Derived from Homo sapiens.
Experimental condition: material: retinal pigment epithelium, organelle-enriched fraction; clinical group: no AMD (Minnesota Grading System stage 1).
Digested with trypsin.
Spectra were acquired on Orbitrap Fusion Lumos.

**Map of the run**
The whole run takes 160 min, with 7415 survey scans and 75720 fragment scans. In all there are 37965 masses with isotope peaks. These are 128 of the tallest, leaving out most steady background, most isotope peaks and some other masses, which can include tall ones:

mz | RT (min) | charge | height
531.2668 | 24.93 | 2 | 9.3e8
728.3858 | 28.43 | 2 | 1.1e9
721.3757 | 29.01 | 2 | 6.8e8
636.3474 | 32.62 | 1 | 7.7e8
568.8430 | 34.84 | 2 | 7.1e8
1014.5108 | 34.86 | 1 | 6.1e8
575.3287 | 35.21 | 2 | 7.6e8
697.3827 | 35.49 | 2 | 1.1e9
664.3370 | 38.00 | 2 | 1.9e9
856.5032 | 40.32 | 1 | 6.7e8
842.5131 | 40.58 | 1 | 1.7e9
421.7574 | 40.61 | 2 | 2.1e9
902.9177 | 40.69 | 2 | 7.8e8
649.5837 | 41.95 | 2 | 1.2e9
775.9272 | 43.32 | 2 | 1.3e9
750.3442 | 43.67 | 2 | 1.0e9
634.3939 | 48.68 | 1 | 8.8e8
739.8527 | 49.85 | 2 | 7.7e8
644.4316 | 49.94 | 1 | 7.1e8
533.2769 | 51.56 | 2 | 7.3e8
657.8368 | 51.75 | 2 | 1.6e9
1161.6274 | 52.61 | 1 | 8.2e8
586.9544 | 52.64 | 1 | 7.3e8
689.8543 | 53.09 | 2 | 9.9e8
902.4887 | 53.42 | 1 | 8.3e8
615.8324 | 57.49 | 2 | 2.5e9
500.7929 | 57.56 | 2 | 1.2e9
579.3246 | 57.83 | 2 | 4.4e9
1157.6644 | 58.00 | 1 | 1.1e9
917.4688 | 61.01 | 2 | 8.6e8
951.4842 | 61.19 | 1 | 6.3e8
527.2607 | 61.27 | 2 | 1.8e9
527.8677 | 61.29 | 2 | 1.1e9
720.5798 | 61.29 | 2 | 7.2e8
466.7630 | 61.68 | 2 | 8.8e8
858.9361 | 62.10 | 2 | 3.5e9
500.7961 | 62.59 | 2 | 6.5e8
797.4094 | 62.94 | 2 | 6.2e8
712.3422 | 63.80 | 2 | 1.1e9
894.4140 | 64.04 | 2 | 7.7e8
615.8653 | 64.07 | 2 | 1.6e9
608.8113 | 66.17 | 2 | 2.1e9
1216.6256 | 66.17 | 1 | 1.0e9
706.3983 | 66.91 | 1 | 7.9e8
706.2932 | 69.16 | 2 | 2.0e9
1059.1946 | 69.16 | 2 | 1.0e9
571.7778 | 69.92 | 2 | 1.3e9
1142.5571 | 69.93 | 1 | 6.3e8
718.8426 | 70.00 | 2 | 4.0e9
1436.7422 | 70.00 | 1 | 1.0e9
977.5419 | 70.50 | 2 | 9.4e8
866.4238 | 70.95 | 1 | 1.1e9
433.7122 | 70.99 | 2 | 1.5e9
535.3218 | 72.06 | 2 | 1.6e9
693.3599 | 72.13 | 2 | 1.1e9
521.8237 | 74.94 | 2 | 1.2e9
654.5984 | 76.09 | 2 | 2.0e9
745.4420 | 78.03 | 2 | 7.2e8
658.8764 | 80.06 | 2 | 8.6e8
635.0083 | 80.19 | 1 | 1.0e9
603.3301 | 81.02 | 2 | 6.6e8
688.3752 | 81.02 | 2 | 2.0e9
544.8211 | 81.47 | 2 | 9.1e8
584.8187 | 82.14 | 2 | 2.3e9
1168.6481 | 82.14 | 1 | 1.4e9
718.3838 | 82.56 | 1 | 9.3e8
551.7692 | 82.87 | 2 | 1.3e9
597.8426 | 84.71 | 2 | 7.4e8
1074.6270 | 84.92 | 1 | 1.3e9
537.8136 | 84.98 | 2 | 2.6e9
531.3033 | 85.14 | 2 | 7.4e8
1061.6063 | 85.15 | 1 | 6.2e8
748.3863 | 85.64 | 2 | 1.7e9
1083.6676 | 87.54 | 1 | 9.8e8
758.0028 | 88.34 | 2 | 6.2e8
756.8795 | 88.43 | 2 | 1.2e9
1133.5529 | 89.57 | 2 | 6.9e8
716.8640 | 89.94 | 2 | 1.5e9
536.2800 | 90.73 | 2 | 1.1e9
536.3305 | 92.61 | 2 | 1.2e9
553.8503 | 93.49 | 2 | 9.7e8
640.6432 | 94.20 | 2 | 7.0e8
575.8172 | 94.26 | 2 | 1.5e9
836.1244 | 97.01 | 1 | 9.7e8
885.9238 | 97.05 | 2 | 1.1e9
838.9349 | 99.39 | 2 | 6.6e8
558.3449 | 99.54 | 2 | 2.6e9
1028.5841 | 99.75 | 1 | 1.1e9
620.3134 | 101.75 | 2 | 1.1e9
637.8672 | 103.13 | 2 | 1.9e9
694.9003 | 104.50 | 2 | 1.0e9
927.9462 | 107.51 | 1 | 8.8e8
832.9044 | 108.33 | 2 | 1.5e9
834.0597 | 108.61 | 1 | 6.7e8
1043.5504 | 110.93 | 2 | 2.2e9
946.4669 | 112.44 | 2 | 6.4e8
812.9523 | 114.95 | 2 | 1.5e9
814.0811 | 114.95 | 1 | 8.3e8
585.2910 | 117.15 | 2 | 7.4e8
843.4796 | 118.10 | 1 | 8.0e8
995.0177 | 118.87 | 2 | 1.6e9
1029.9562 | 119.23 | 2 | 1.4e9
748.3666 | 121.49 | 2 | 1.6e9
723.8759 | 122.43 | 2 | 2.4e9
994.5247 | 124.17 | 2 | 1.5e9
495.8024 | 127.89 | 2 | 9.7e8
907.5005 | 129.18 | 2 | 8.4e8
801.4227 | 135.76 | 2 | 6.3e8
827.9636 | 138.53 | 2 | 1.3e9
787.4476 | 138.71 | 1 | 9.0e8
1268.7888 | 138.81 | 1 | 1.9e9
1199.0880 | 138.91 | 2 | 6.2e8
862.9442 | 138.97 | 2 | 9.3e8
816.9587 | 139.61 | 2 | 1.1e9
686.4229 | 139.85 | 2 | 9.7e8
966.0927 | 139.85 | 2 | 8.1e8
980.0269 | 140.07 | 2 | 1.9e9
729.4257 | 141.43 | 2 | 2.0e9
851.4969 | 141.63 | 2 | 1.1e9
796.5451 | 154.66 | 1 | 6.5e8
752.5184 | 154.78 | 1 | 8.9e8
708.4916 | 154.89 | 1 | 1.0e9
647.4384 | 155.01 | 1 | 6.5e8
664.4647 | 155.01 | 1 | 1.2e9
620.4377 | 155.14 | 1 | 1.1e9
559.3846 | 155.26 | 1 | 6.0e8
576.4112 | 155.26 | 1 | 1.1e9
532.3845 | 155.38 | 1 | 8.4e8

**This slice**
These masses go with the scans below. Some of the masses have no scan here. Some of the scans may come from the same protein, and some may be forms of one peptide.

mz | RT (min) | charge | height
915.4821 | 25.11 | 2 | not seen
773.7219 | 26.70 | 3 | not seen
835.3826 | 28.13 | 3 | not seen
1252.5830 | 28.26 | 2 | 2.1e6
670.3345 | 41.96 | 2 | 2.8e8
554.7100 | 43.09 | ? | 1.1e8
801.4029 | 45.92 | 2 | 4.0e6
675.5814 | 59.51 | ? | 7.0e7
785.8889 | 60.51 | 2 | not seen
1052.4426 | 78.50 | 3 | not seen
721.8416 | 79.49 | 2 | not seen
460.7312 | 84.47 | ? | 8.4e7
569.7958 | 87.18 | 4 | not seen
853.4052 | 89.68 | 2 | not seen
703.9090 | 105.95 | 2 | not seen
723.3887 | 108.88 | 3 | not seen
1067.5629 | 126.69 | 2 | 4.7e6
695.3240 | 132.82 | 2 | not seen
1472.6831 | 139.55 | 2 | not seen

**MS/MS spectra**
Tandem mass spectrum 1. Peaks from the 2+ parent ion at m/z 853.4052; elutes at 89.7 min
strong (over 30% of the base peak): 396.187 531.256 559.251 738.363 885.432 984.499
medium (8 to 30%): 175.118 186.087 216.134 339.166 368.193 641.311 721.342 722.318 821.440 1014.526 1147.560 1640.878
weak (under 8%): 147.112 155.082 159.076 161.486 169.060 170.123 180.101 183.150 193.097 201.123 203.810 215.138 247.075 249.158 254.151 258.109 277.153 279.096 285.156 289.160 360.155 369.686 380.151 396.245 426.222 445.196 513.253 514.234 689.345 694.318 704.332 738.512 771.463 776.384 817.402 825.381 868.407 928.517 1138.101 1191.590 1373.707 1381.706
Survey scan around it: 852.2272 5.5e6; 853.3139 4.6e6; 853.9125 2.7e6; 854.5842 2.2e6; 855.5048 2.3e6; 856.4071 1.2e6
Shortlist:
#1 (-17.03)-QLGGGYYVFPGASHNR - 99%
Fragment assignments:
m/z 175.118: y1
m/z 289.160: y2
m/z 426.222: y3
m/z 513.253: y4
m/z 641.311: y6
m/z 738.363: y7
m/z 885.432: y8
m/z 984.499: y9
m/z 1147.560: y10
m/z 339.166: b4
m/z 396.187: b5
m/z 559.251: b6
m/z 722.318: b7
m/z 721.342: y7-NH3
m/z 868.407: y8-NH3
m/z 704.332: y13-NH3²⁺
m/z 254.151: a3
m/z 368.193: a5
m/z 531.256: a6
m/z 694.318: a7
m/z 155.082: PG internal
m/z 159.076: AS internal
m/z 285.156: LGGG internal

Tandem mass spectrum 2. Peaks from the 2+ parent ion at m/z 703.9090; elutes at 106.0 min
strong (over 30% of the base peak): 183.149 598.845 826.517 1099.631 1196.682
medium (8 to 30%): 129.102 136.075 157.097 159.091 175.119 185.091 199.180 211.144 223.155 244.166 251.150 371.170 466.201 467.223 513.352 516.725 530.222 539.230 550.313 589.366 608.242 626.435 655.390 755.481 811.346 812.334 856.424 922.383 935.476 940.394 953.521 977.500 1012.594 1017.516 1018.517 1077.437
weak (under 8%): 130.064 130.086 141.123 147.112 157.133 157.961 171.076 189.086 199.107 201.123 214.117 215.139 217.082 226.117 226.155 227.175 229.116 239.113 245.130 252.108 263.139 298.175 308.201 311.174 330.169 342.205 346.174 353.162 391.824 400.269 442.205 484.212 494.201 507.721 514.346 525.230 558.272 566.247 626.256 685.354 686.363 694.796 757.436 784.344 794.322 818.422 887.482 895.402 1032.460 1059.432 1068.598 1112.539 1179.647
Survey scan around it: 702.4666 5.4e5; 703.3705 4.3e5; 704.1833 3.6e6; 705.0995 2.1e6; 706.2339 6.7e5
Shortlist:
#1 PLPSWAELLRPK - 99%
Fragment assignments:
m/z 147.112: y1
m/z 244.166: y2
m/z 400.269: y3
m/z 513.352: y4
m/z 626.435: y5
m/z 755.481: y6
m/z 826.517: y7
m/z 1012.594: y8
m/z 1099.631: y9
m/z 550.313: y9²⁺
m/z 1196.682: y10
m/z 598.845: y10²⁺
m/z 655.390: y11²⁺
m/z 211.144: b2
m/z 308.201: b3
m/z 129.102: y1-H2O
m/z 130.086: y1-NH3
m/z 226.155: y2-H2O
m/z 1179.647: y10-NH3
m/z 183.149: a2
m/z 157.097: PS-CO internal
m/z 185.091: PS internal
m/z 199.180: LL-CO internal
m/z 227.175: LL internal
m/z 298.175: LPS internal
m/z 353.162: PSW-H2O internal
m/z 371.170: PSW internal
m/z 159.091: Imm-W

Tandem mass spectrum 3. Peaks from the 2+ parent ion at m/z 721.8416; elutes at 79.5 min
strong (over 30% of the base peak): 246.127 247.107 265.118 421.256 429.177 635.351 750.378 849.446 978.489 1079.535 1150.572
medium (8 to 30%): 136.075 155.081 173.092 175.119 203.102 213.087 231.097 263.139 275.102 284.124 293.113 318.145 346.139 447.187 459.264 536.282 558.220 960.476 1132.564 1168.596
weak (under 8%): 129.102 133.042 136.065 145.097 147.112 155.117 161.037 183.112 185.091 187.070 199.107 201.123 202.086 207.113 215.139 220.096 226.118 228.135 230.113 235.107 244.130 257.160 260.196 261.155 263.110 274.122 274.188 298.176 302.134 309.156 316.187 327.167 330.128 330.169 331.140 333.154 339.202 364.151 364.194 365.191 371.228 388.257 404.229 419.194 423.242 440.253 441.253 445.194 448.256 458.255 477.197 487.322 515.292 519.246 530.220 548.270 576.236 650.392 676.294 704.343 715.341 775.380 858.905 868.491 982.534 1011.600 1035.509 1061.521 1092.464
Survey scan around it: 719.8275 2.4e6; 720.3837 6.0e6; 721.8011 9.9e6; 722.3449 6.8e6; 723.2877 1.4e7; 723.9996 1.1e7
Shortlist:
#1 EYATEVDVDFVR - 99%
Fragment assignments:
m/z 175.119: y1
m/z 274.188: y2
m/z 421.256: y3
m/z 536.282: y4
m/z 635.351: y5
m/z 750.378: y6
m/z 849.446: y7
m/z 978.489: y8
m/z 1079.535: y9
m/z 1150.572: y10
m/z 293.113: b2
m/z 364.151: b3
m/z 257.160: y2-NH3
m/z 404.229: y3-NH3
m/z 960.476: y8-H2O
m/z 1061.521: y9-H2O
m/z 1132.564: y10-H2O
m/z 275.102: b2-H2O
m/z 346.139: b3-H2O
m/z 447.187: b4-H2O
m/z 576.236: b5-H2O
m/z 265.118: a2
m/z 145.097: AT-CO internal
m/z 155.081: AT-H2O internal
m/z 173.092: AT internal
m/z 203.102: TE-CO internal
m/z 207.113: YA-CO internal
m/z 213.087: TE-H2O internal
m/z 231.097: TE internal
m/z 235.107: YA internal
m/z 284.124: ATE-H2O internal
m/z 302.134: ATE internal
m/z 330.128: DVD internal
m/z 445.194: TEVD internal
m/z 477.197: DVDF internal
m/z 136.075: Imm-Y
Probable co-eluting peptide: C(+57.02)IGENFAYVQIK/2 at m/z 721.36, with y1 147.112, y2 260.196, b2 274.122, y3 388.257, y4 487.322, y7 868.491, y8 982.534, y10 1168.596

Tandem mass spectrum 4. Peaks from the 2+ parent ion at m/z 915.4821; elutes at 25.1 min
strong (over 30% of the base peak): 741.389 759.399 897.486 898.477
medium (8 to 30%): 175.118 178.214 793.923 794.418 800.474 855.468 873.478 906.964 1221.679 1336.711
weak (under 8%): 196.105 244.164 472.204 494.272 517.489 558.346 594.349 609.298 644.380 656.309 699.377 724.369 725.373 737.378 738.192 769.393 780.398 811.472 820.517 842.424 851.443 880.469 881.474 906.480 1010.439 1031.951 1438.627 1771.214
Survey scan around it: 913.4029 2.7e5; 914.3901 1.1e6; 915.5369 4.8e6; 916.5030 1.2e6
Shortlist:
#1 KDLHDANTDLIGRHPK - 99%
Fragment assignments:
m/z 244.164: y2
m/z 594.349: y5
m/z 820.517: y7
m/z 1221.679: y11
m/z 1336.711: y12
m/z 737.378: y13²⁺
m/z 793.923: y14²⁺
m/z 851.443: y15²⁺
m/z 494.272: b4
m/z 609.298: b5
m/z 1010.439: b9
m/z 725.373: b13²⁺
m/z 842.424: b15²⁺
m/z 906.480: precursor-H2O²⁺
m/z 906.964: precursor-NH3²⁺
m/z 794.418: y14²⁺ isotope

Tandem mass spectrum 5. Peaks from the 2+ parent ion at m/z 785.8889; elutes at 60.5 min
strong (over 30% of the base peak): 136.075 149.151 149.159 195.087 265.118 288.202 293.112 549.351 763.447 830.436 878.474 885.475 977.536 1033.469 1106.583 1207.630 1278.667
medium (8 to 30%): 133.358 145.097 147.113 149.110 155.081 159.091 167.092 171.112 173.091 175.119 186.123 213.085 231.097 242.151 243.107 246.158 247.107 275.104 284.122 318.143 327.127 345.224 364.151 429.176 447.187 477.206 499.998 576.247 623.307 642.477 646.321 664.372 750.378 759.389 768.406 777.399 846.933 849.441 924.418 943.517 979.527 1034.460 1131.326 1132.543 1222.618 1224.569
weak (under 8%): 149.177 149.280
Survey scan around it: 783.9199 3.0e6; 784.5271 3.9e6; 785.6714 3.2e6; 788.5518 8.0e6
Against scan 3, this peptide measures about 128.09 Da heavier. The peaks in common include scan 3's b2 and b3. Moved by the same mass: scan 3's y3 to 549.351 (y4 here), y4 to 664.372 (y5 here), y5 to 763.447 (y6 here), y6 to 878.474 (y7 here), y7 to 977.536 (y8 here).
Shortlist:
#1 EYATEVDVDFVRK - 99%
Fragment assignments:
m/z 147.113: y1
m/z 549.351: y4
m/z 664.372: y5
m/z 763.447: y6
m/z 878.474: y7
m/z 977.536: y8
m/z 1106.583: y9
m/z 1207.630: y10
m/z 1278.667: y11
m/z 293.112: b2
m/z 364.151: b3
m/z 275.104: b2-H2O
m/z 447.187: b4-H2O
m/z 265.118: a2
m/z 145.097: AT-CO internal
m/z 155.081: AT-H2O internal
m/z 173.091: AT internal
m/z 213.085: TE-H2O internal
m/z 231.097: TE internal
m/z 136.075: Imm-Y

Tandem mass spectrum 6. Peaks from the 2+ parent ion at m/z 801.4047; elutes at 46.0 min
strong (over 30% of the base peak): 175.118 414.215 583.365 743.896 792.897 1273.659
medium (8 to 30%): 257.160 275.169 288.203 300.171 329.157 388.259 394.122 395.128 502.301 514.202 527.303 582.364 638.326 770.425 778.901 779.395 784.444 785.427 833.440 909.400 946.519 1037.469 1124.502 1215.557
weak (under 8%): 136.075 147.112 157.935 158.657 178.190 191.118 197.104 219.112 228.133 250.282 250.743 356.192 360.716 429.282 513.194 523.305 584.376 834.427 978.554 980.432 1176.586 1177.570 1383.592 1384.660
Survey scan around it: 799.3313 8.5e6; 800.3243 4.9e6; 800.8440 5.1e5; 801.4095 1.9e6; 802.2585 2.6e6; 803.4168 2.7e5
Shortlist:
#1 DGRPTELGGC(+57.02)TAIVR - 99%
Fragment assignments:
m/z 175.118: y1
m/z 833.440: y8
m/z 946.519: y9
m/z 1176.586: y11
m/z 1273.659: y12
m/z 743.896: y14²⁺
m/z 329.157: b3
m/z 1215.557: b12
m/z 257.160: y2-NH3
m/z 792.897: precursor-NH3²⁺
m/z 228.133: LGG internal

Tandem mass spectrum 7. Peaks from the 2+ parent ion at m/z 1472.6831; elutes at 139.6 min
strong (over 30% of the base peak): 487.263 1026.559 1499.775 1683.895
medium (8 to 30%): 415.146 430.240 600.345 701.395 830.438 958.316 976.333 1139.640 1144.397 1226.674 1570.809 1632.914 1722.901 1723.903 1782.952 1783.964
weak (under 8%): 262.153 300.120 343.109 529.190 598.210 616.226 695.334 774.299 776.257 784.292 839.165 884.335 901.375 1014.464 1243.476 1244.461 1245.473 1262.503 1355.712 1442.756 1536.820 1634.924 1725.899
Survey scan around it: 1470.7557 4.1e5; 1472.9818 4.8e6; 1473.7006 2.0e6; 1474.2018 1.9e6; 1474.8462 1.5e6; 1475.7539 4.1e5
Shortlist:
#1 (+42.01)-ASC(+57.02)PDSDNSWVLAGSESLPVETLGPASR - 99%
Fragment assignments:
m/z 262.153: y2
m/z 430.240: y4
m/z 487.263: y5
m/z 600.345: y6
m/z 701.395: y7
m/z 830.438: y8
m/z 1026.559: y10
m/z 1139.640: y11
m/z 1226.674: y12
m/z 1355.712: y13
m/z 1442.756: y14
m/z 1499.775: y15
m/z 1570.809: y16
m/z 1683.895: y17
m/z 1782.952: y18
m/z 976.333: b9
m/z 343.109: b3-H2O
m/z 958.316: b9-H2O
m/z 1144.397: b10-H2O
m/z 1243.476: b11-H2O
m/z 1244.461: b11-NH3
m/z 300.120: PDS internal
m/z 415.146: PDSD internal
m/z 529.190: PDSDN internal
m/z 616.226: PDSDNS internal
m/z 1245.473: b11-NH3 isotope
m/z 1783.964: y18 isotope

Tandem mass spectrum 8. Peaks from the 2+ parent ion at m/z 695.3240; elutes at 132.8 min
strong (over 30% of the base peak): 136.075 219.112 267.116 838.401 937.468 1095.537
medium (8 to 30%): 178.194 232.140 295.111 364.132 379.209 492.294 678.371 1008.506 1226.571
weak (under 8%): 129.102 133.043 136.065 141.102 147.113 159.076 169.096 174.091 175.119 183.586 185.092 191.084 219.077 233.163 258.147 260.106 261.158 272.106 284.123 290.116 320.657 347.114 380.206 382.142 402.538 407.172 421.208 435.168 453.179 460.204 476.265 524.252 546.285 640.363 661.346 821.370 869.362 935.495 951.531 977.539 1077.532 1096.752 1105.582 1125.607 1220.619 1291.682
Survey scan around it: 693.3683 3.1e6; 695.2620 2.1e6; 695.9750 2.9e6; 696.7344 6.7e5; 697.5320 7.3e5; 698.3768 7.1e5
Shortlist:
#1 YMSAVC(+57.02)WLFGR - 99%
Fragment assignments:
m/z 175.119: y1
m/z 232.140: y2
m/z 379.209: y3
m/z 492.294: y4
m/z 678.371: y5
m/z 838.401: y6
m/z 937.468: y7
m/z 1008.506: y8
m/z 1095.537: y9
m/z 1226.571: y10
m/z 295.111: b2
m/z 382.142: b3
m/z 453.179: b4
m/z 661.346: y5-NH3
m/z 821.370: y6-NH3
m/z 1077.532: y9-H2O
m/z 364.132: b3-H2O
m/z 435.168: b4-H2O
m/z 267.116: a2
m/z 159.076: SA internal
m/z 191.084: MS-CO internal
m/z 219.077: MS internal
m/z 233.163: LF-CO internal
m/z 258.147: SAV internal
m/z 260.106: VC(+57.02) internal
m/z 261.158: LF internal
m/z 272.106: MSA-H2O internal
m/z 290.116: MSA internal
m/z 347.114: C(+57.02)W internal
m/z 460.204: C(+57.02)WL internal
m/z 133.043: Imm-C(cam)
m/z 136.075: Imm-Y

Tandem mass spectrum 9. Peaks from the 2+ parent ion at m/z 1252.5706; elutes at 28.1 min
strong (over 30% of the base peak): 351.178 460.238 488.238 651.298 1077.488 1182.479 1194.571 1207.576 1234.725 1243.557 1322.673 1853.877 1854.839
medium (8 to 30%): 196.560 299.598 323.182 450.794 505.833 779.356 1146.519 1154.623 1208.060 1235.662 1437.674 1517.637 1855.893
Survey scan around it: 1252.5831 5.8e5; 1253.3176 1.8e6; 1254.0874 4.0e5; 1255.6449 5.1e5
Shortlist:
#1 AAAHHYGAQC(+57.02)DKPNKEFMLC(+57.02)R - 90%
Fragment assignments:
m/z 1194.571: y9
m/z 1322.673: y10
m/z 1437.674: y11
m/z 1853.877: y15
m/z 1077.488: y17²⁺
m/z 351.178: b4
m/z 488.238: b5
m/z 651.298: b6
m/z 779.356: b8
m/z 1182.479: b11
m/z 1208.060: y20-H2O²⁺
m/z 323.182: a4
m/z 460.238: a5
m/z 1243.557: precursor-H2O²⁺

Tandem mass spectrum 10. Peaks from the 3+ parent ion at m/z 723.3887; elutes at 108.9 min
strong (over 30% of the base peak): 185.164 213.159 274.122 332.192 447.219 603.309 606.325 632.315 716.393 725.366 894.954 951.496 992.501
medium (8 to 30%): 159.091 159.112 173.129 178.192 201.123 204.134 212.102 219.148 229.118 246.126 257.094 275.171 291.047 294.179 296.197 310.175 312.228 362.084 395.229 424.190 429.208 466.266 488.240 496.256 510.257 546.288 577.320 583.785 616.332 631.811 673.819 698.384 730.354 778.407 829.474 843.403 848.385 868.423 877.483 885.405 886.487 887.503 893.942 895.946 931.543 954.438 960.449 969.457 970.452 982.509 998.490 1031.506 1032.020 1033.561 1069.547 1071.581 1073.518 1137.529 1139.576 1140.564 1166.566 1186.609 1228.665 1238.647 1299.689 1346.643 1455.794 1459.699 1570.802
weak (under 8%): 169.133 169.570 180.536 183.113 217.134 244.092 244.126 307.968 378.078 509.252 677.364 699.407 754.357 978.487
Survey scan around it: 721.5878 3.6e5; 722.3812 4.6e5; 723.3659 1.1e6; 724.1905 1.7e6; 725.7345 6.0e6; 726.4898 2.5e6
Shortlist: unidentified

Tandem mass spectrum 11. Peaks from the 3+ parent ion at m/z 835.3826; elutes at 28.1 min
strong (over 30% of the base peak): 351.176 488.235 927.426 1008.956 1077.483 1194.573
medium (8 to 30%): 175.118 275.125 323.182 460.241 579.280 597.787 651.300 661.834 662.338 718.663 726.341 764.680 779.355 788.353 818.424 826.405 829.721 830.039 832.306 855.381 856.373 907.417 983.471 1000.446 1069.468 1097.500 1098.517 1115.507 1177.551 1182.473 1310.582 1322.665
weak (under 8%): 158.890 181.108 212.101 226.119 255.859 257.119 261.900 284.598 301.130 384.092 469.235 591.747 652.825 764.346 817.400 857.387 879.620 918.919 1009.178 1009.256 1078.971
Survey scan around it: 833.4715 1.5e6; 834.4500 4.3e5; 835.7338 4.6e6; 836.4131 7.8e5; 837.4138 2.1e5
The same neutral mass as scan 9, at another charge and at about the same time. Shared peaks include scan 9's b4, b5, b6, b8, b11, y9, y10 and y17²⁺.
Shortlist:
#1 AAAHHYGAQC(+57.02)DKPNKEFMLC(+57.02)R - 99%
Fragment assignments:
m/z 175.118: y1
m/z 579.280: y4
m/z 726.341: y5
m/z 855.381: y6
m/z 983.471: y7
m/z 1194.573: y9
m/z 597.787: y9²⁺
m/z 1322.665: y10
m/z 661.834: y10²⁺
m/z 927.426: y15²⁺
m/z 1008.956: y16²⁺
m/z 1077.483: y17²⁺
m/z 764.346: y18³⁺
m/z 351.176: b4
m/z 488.235: b5
m/z 651.300: b6
m/z 779.355: b8
m/z 907.417: b9
m/z 1182.473: b11
m/z 591.747: b11²⁺
m/z 1310.582: b12
m/z 1177.551: y9-NH3
m/z 652.825: y10-H2O²⁺
m/z 918.919: y15-NH3²⁺
m/z 1000.446: y16-NH3²⁺
m/z 323.182: a4
m/z 460.241: a5
m/z 212.101: PN internal
m/z 275.125: HH internal
m/z 301.130: HY internal
m/z 662.338: y10²⁺ isotope
m/z 764.680: y18³⁺ isotope

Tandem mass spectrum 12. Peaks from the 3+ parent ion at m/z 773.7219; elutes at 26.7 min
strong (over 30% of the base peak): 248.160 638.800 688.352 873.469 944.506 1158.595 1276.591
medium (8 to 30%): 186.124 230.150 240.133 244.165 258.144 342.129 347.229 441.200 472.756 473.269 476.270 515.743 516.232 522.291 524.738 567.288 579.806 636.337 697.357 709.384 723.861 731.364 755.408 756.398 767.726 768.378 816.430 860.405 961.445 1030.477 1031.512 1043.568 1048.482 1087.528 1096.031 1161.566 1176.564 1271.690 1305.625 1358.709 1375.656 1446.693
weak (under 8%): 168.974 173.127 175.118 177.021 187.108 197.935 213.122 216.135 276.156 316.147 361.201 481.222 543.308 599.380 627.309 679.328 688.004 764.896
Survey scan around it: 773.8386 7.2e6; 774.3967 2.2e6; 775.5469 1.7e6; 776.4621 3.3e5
Shortlist:
#1 KESKEEETSIDVAGKPN(+0.98)EVTK - 98%
Fragment assignments:
m/z 248.160: y2
m/z 347.229: y3
m/z 476.270: y4
m/z 688.352: y6
m/z 873.469: y8
m/z 944.506: y9
m/z 472.756: y9²⁺
m/z 1043.568: y10
m/z 522.291: y10²⁺
m/z 1158.595: y11
m/z 579.806: y11²⁺
m/z 1271.690: y12
m/z 636.337: y12²⁺
m/z 1358.709: y13
m/z 1031.512: y19²⁺
m/z 1096.031: y20²⁺
m/z 258.144: b2
m/z 473.269: b4
m/z 731.364: b6
m/z 860.405: b7
m/z 961.445: b8
m/z 481.222: b8²⁺
m/z 1048.482: b9
m/z 524.738: b9²⁺
m/z 1161.566: b10
m/z 1276.591: b11
m/z 638.800: b11²⁺
m/z 1375.656: b12
m/z 1446.693: b13
m/z 723.861: b13²⁺
m/z 1087.528: y20-NH3²⁺
m/z 240.133: b2-H2O
m/z 1030.477: b9-H2O
m/z 515.743: b9-H2O²⁺
m/z 516.232: b9-NH3²⁺
m/z 679.328: b12-H2O²⁺
m/z 230.150: a2
m/z 767.726: precursor-H2O³⁺
m/z 186.124: GK internal
m/z 216.135: SK internal
m/z 342.129: PN(+0.98)E internal
m/z 441.200: PN(+0.98)EV internal

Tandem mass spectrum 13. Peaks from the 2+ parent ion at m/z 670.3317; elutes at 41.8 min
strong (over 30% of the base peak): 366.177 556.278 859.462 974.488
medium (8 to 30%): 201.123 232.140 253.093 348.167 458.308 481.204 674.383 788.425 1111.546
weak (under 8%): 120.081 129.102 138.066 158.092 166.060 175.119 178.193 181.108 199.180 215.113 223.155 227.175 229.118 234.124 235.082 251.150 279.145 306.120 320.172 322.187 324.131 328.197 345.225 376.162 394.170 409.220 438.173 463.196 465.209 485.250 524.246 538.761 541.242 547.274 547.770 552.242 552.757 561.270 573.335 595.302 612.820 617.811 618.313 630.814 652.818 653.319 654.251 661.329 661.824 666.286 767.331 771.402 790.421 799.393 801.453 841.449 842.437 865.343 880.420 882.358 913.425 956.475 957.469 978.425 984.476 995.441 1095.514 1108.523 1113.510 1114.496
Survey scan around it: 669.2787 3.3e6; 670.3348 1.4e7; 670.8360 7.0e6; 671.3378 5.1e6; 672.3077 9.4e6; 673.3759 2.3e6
Shortlist:
#1 DLHDANTDLIGR - 99%
Fragment assignments:
m/z 175.119: y1
m/z 232.140: y2
m/z 345.225: y3
m/z 458.308: y4
m/z 573.335: y5
m/z 674.383: y6
m/z 788.425: y7
m/z 859.462: y8
m/z 974.488: y9
m/z 1111.546: y10
m/z 556.278: y10²⁺
m/z 612.820: y11²⁺
m/z 229.118: b2
m/z 366.177: b3
m/z 481.204: b4
m/z 552.242: b5
m/z 666.286: b6
m/z 767.331: b7
m/z 882.358: b8
m/z 995.441: b9
m/z 1108.523: b10
m/z 158.092: y1-NH3
m/z 215.113: y2-NH3
m/z 328.197: y3-NH3
m/z 771.402: y7-NH3
m/z 841.449: y8-H2O
m/z 842.437: y8-NH3
m/z 956.475: y9-H2O
m/z 957.469: y9-NH3
m/z 547.274: y10-H2O²⁺
m/z 547.770: y10-NH3²⁺
m/z 348.167: b3-H2O
m/z 463.196: b4-H2O
m/z 201.123: a2
m/z 524.246: a5
m/z 661.329: precursor-H2O²⁺
m/z 661.824: precursor-NH3²⁺
m/z 199.180: LI-CO internal
m/z 223.155: LH-CO internal
m/z 227.175: LI internal
m/z 251.150: LH internal
m/z 253.093: HD internal
m/z 324.131: HDA internal
m/z 438.173: HDAN internal

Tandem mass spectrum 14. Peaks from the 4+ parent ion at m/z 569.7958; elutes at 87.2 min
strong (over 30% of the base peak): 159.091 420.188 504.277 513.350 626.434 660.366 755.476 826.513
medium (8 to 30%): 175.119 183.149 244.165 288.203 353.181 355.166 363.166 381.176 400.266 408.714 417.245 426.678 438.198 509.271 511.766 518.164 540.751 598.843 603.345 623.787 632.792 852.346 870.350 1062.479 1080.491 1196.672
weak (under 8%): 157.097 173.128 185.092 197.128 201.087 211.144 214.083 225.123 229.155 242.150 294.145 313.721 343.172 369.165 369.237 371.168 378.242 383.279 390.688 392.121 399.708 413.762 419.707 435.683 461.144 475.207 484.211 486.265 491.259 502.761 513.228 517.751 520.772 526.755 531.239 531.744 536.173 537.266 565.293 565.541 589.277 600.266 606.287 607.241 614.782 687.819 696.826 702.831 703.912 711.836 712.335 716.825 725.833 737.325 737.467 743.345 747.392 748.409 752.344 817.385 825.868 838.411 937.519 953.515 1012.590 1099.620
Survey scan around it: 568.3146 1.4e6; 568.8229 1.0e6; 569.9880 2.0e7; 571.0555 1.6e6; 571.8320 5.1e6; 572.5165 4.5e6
Relative to scan 2, the neutral mass is about 869.35 Da heavier. The peaks in common include scan 2's y4, y5, y6, y7, y8, y9, y10 and y10²⁺. Moved by the same mass: that scan's b2 to 1080.491 (b10 here).
Shortlist:
#1 EGTKDSHDPLPSWAELLRPK - 99%
Fragment assignments:
m/z 244.165: y2
m/z 400.266: y3
m/z 513.350: y4
m/z 626.434: y5
m/z 313.721: y5²⁺
m/z 755.476: y6
m/z 378.242: y6²⁺
m/z 826.513: y7
m/z 413.762: y7²⁺
m/z 1012.590: y8
m/z 1099.620: y9
m/z 1196.672: y10
m/z 598.843: y10²⁺
m/z 703.912: y12²⁺
m/z 531.239: b5
m/z 870.350: b8
m/z 435.683: b8²⁺
m/z 484.211: b9²⁺
m/z 1080.491: b10
m/z 540.751: b10²⁺
m/z 589.277: b11²⁺
m/z 632.792: b12²⁺
m/z 725.833: b13²⁺
m/z 825.868: b15²⁺
m/z 737.467: y6-H2O
m/z 369.237: y6-H2O²⁺
m/z 513.228: b5-H2O
m/z 600.266: b6-H2O
m/z 737.325: b7-H2O
m/z 369.165: b7-H2O²⁺
m/z 852.346: b8-H2O
m/z 426.678: b8-H2O²⁺
m/z 475.207: b9-H2O²⁺
m/z 1062.479: b10-H2O
m/z 531.744: b10-H2O²⁺
m/z 623.787: b12-H2O²⁺
m/z 716.825: b13-H2O²⁺
m/z 752.344: b14-H2O²⁺
m/z 565.293: precursor-H2O⁴⁺
m/z 565.541: precursor-NH3⁴⁺
m/z 157.097: PS-CO internal
m/z 183.149: PL-CO internal
m/z 185.092: PS internal
m/z 201.087: AE internal
m/z 211.144: PL internal
m/z 371.168: PSW internal
m/z 383.279: LLR internal
m/z 159.091: Imm-W

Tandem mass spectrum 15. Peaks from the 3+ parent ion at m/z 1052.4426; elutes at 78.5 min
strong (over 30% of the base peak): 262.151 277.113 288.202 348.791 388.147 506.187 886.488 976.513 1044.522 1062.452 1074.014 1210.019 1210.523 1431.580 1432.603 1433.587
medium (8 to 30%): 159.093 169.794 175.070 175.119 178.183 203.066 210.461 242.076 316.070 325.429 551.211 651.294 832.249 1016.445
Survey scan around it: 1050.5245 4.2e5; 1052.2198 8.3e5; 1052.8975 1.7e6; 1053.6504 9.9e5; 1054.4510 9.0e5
Shortlist:
#1 DSGQYWPSIYHTMASPC(+57.02)SAMAYHHDSR - 90%
Fragment assignments:
m/z 175.119: y1
m/z 262.151: y2
m/z 651.294: y5
m/z 1016.445: y8
m/z 1431.580: y12
m/z 1210.019: y21²⁺
m/z 203.066: b2
m/z 388.147: b4
m/z 551.211: b5
m/z 242.076: b3-H2O
m/z 175.070: a2
m/z 159.093: Imm-W
m/z 1210.523: y21²⁺ isotope

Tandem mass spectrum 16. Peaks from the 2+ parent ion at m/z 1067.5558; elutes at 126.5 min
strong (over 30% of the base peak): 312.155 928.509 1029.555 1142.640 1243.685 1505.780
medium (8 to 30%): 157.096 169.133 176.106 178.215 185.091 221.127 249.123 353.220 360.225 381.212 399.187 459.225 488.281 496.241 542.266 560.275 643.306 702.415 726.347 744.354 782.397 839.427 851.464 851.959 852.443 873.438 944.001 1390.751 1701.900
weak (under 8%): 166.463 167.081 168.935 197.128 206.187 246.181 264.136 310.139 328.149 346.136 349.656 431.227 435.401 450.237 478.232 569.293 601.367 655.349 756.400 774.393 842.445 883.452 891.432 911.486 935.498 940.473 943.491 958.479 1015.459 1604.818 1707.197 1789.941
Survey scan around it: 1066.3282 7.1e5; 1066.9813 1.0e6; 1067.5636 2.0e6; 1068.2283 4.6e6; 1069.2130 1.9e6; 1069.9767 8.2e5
Shortlist:
#1 FTPSPVDFTITPETLQNVK - 99%
Fragment assignments:
m/z 246.181: y2
m/z 360.225: y3
m/z 488.281: y4
m/z 601.367: y5
m/z 702.415: y6
m/z 928.509: y8
m/z 1029.555: y9
m/z 1142.640: y10
m/z 1243.685: y11
m/z 1390.751: y12
m/z 1505.780: y13
m/z 1701.900: y15
m/z 851.464: y15²⁺
m/z 943.491: y17²⁺
m/z 249.123: b2
m/z 744.354: b7
m/z 891.432: b8
m/z 911.486: y8-NH3
m/z 842.445: y15-H2O²⁺
m/z 726.347: b7-H2O
m/z 221.127: a2
m/z 157.096: PS-CO internal
m/z 167.081: PS-H2O internal
m/z 169.133: PV-CO internal
m/z 185.091: PS internal
m/z 197.128: PV internal
m/z 310.139: TPE-H2O internal
m/z 312.155: PVD internal
m/z 328.149: TPE internal
m/z 381.212: PSPV internal
m/z 399.187: SPVD internal
m/z 459.225: PVDF internal
m/z 496.241: PSPVD internal
m/z 569.293: PETLQ internal
m/z 643.306: PSPVDF internal
m/z 851.959: y15²⁺ isotope
m/z 944.001: y17²⁺ isotope

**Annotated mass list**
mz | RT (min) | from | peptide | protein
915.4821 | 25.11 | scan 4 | KDLHDANTDLIGRHPK | SLC16A1
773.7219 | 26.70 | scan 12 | KESKEEETSIDVAGKPN(+0.98)EVTK | SLC16A1
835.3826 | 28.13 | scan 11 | AAAHHYGAQC(+57.02)DKPNKEFMLC(+57.02)R | NDUFA8
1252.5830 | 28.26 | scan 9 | AAAHHYGAQC(+57.02)DKPNKEFMLC(+57.02)R | NDUFA8
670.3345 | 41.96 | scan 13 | DLHDANTDLIGR | SLC16A1
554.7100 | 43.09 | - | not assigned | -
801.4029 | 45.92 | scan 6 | DGRPTELGGC(+57.02)TAIVR | LMAN2L
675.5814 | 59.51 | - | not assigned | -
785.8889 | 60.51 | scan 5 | EYATEVDVDFVRK | AP1B1 (or a close relative)
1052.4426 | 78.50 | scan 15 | DSGQYWPSIYHTMASPC(+57.02)SAMAYHHDSR | WDFY1
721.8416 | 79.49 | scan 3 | EYATEVDVDFVR | AP1B1 (or a close relative)
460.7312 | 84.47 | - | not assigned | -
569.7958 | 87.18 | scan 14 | EGTKDSHDPLPSWAELLRPK | PBXIP1
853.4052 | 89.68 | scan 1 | (-17.03)-QLGGGYYVFPGASHNR | SAMHD1
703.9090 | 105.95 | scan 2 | PLPSWAELLRPK | PBXIP1
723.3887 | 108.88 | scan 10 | not assigned | -
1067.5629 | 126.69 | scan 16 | FTPSPVDFTITPETLQNVK | VPS26C
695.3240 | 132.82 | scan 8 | YMSAVC(+57.02)WLFGR | SIAE
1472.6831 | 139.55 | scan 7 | (+42.01)-ASC(+57.02)PDSDNSWVLAGSESLPVETLGPASR | PBXIP1

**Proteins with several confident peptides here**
- Scans 2, 7 and 14: 3 peptides of Pre-B-cell leukemia transcription factor-interacting protein 1 (PBXIP1, Q96AQ6). These scans cover residues 2-29 and 562-581 of its 731 residues.
- Scans 3 and 5: 2 peptides of AP-1 complex subunit beta-1 (AP1B1, Q10567). These scans cover residues 360-372 of its 949 residues. Each could also come from a close relative.
- Scans 4, 12 and 13: 3 peptides of Monocarboxylate transporter 1 (SLC16A1, P53985). These scans cover residues 224-239 and 459-479 of its 500 residues.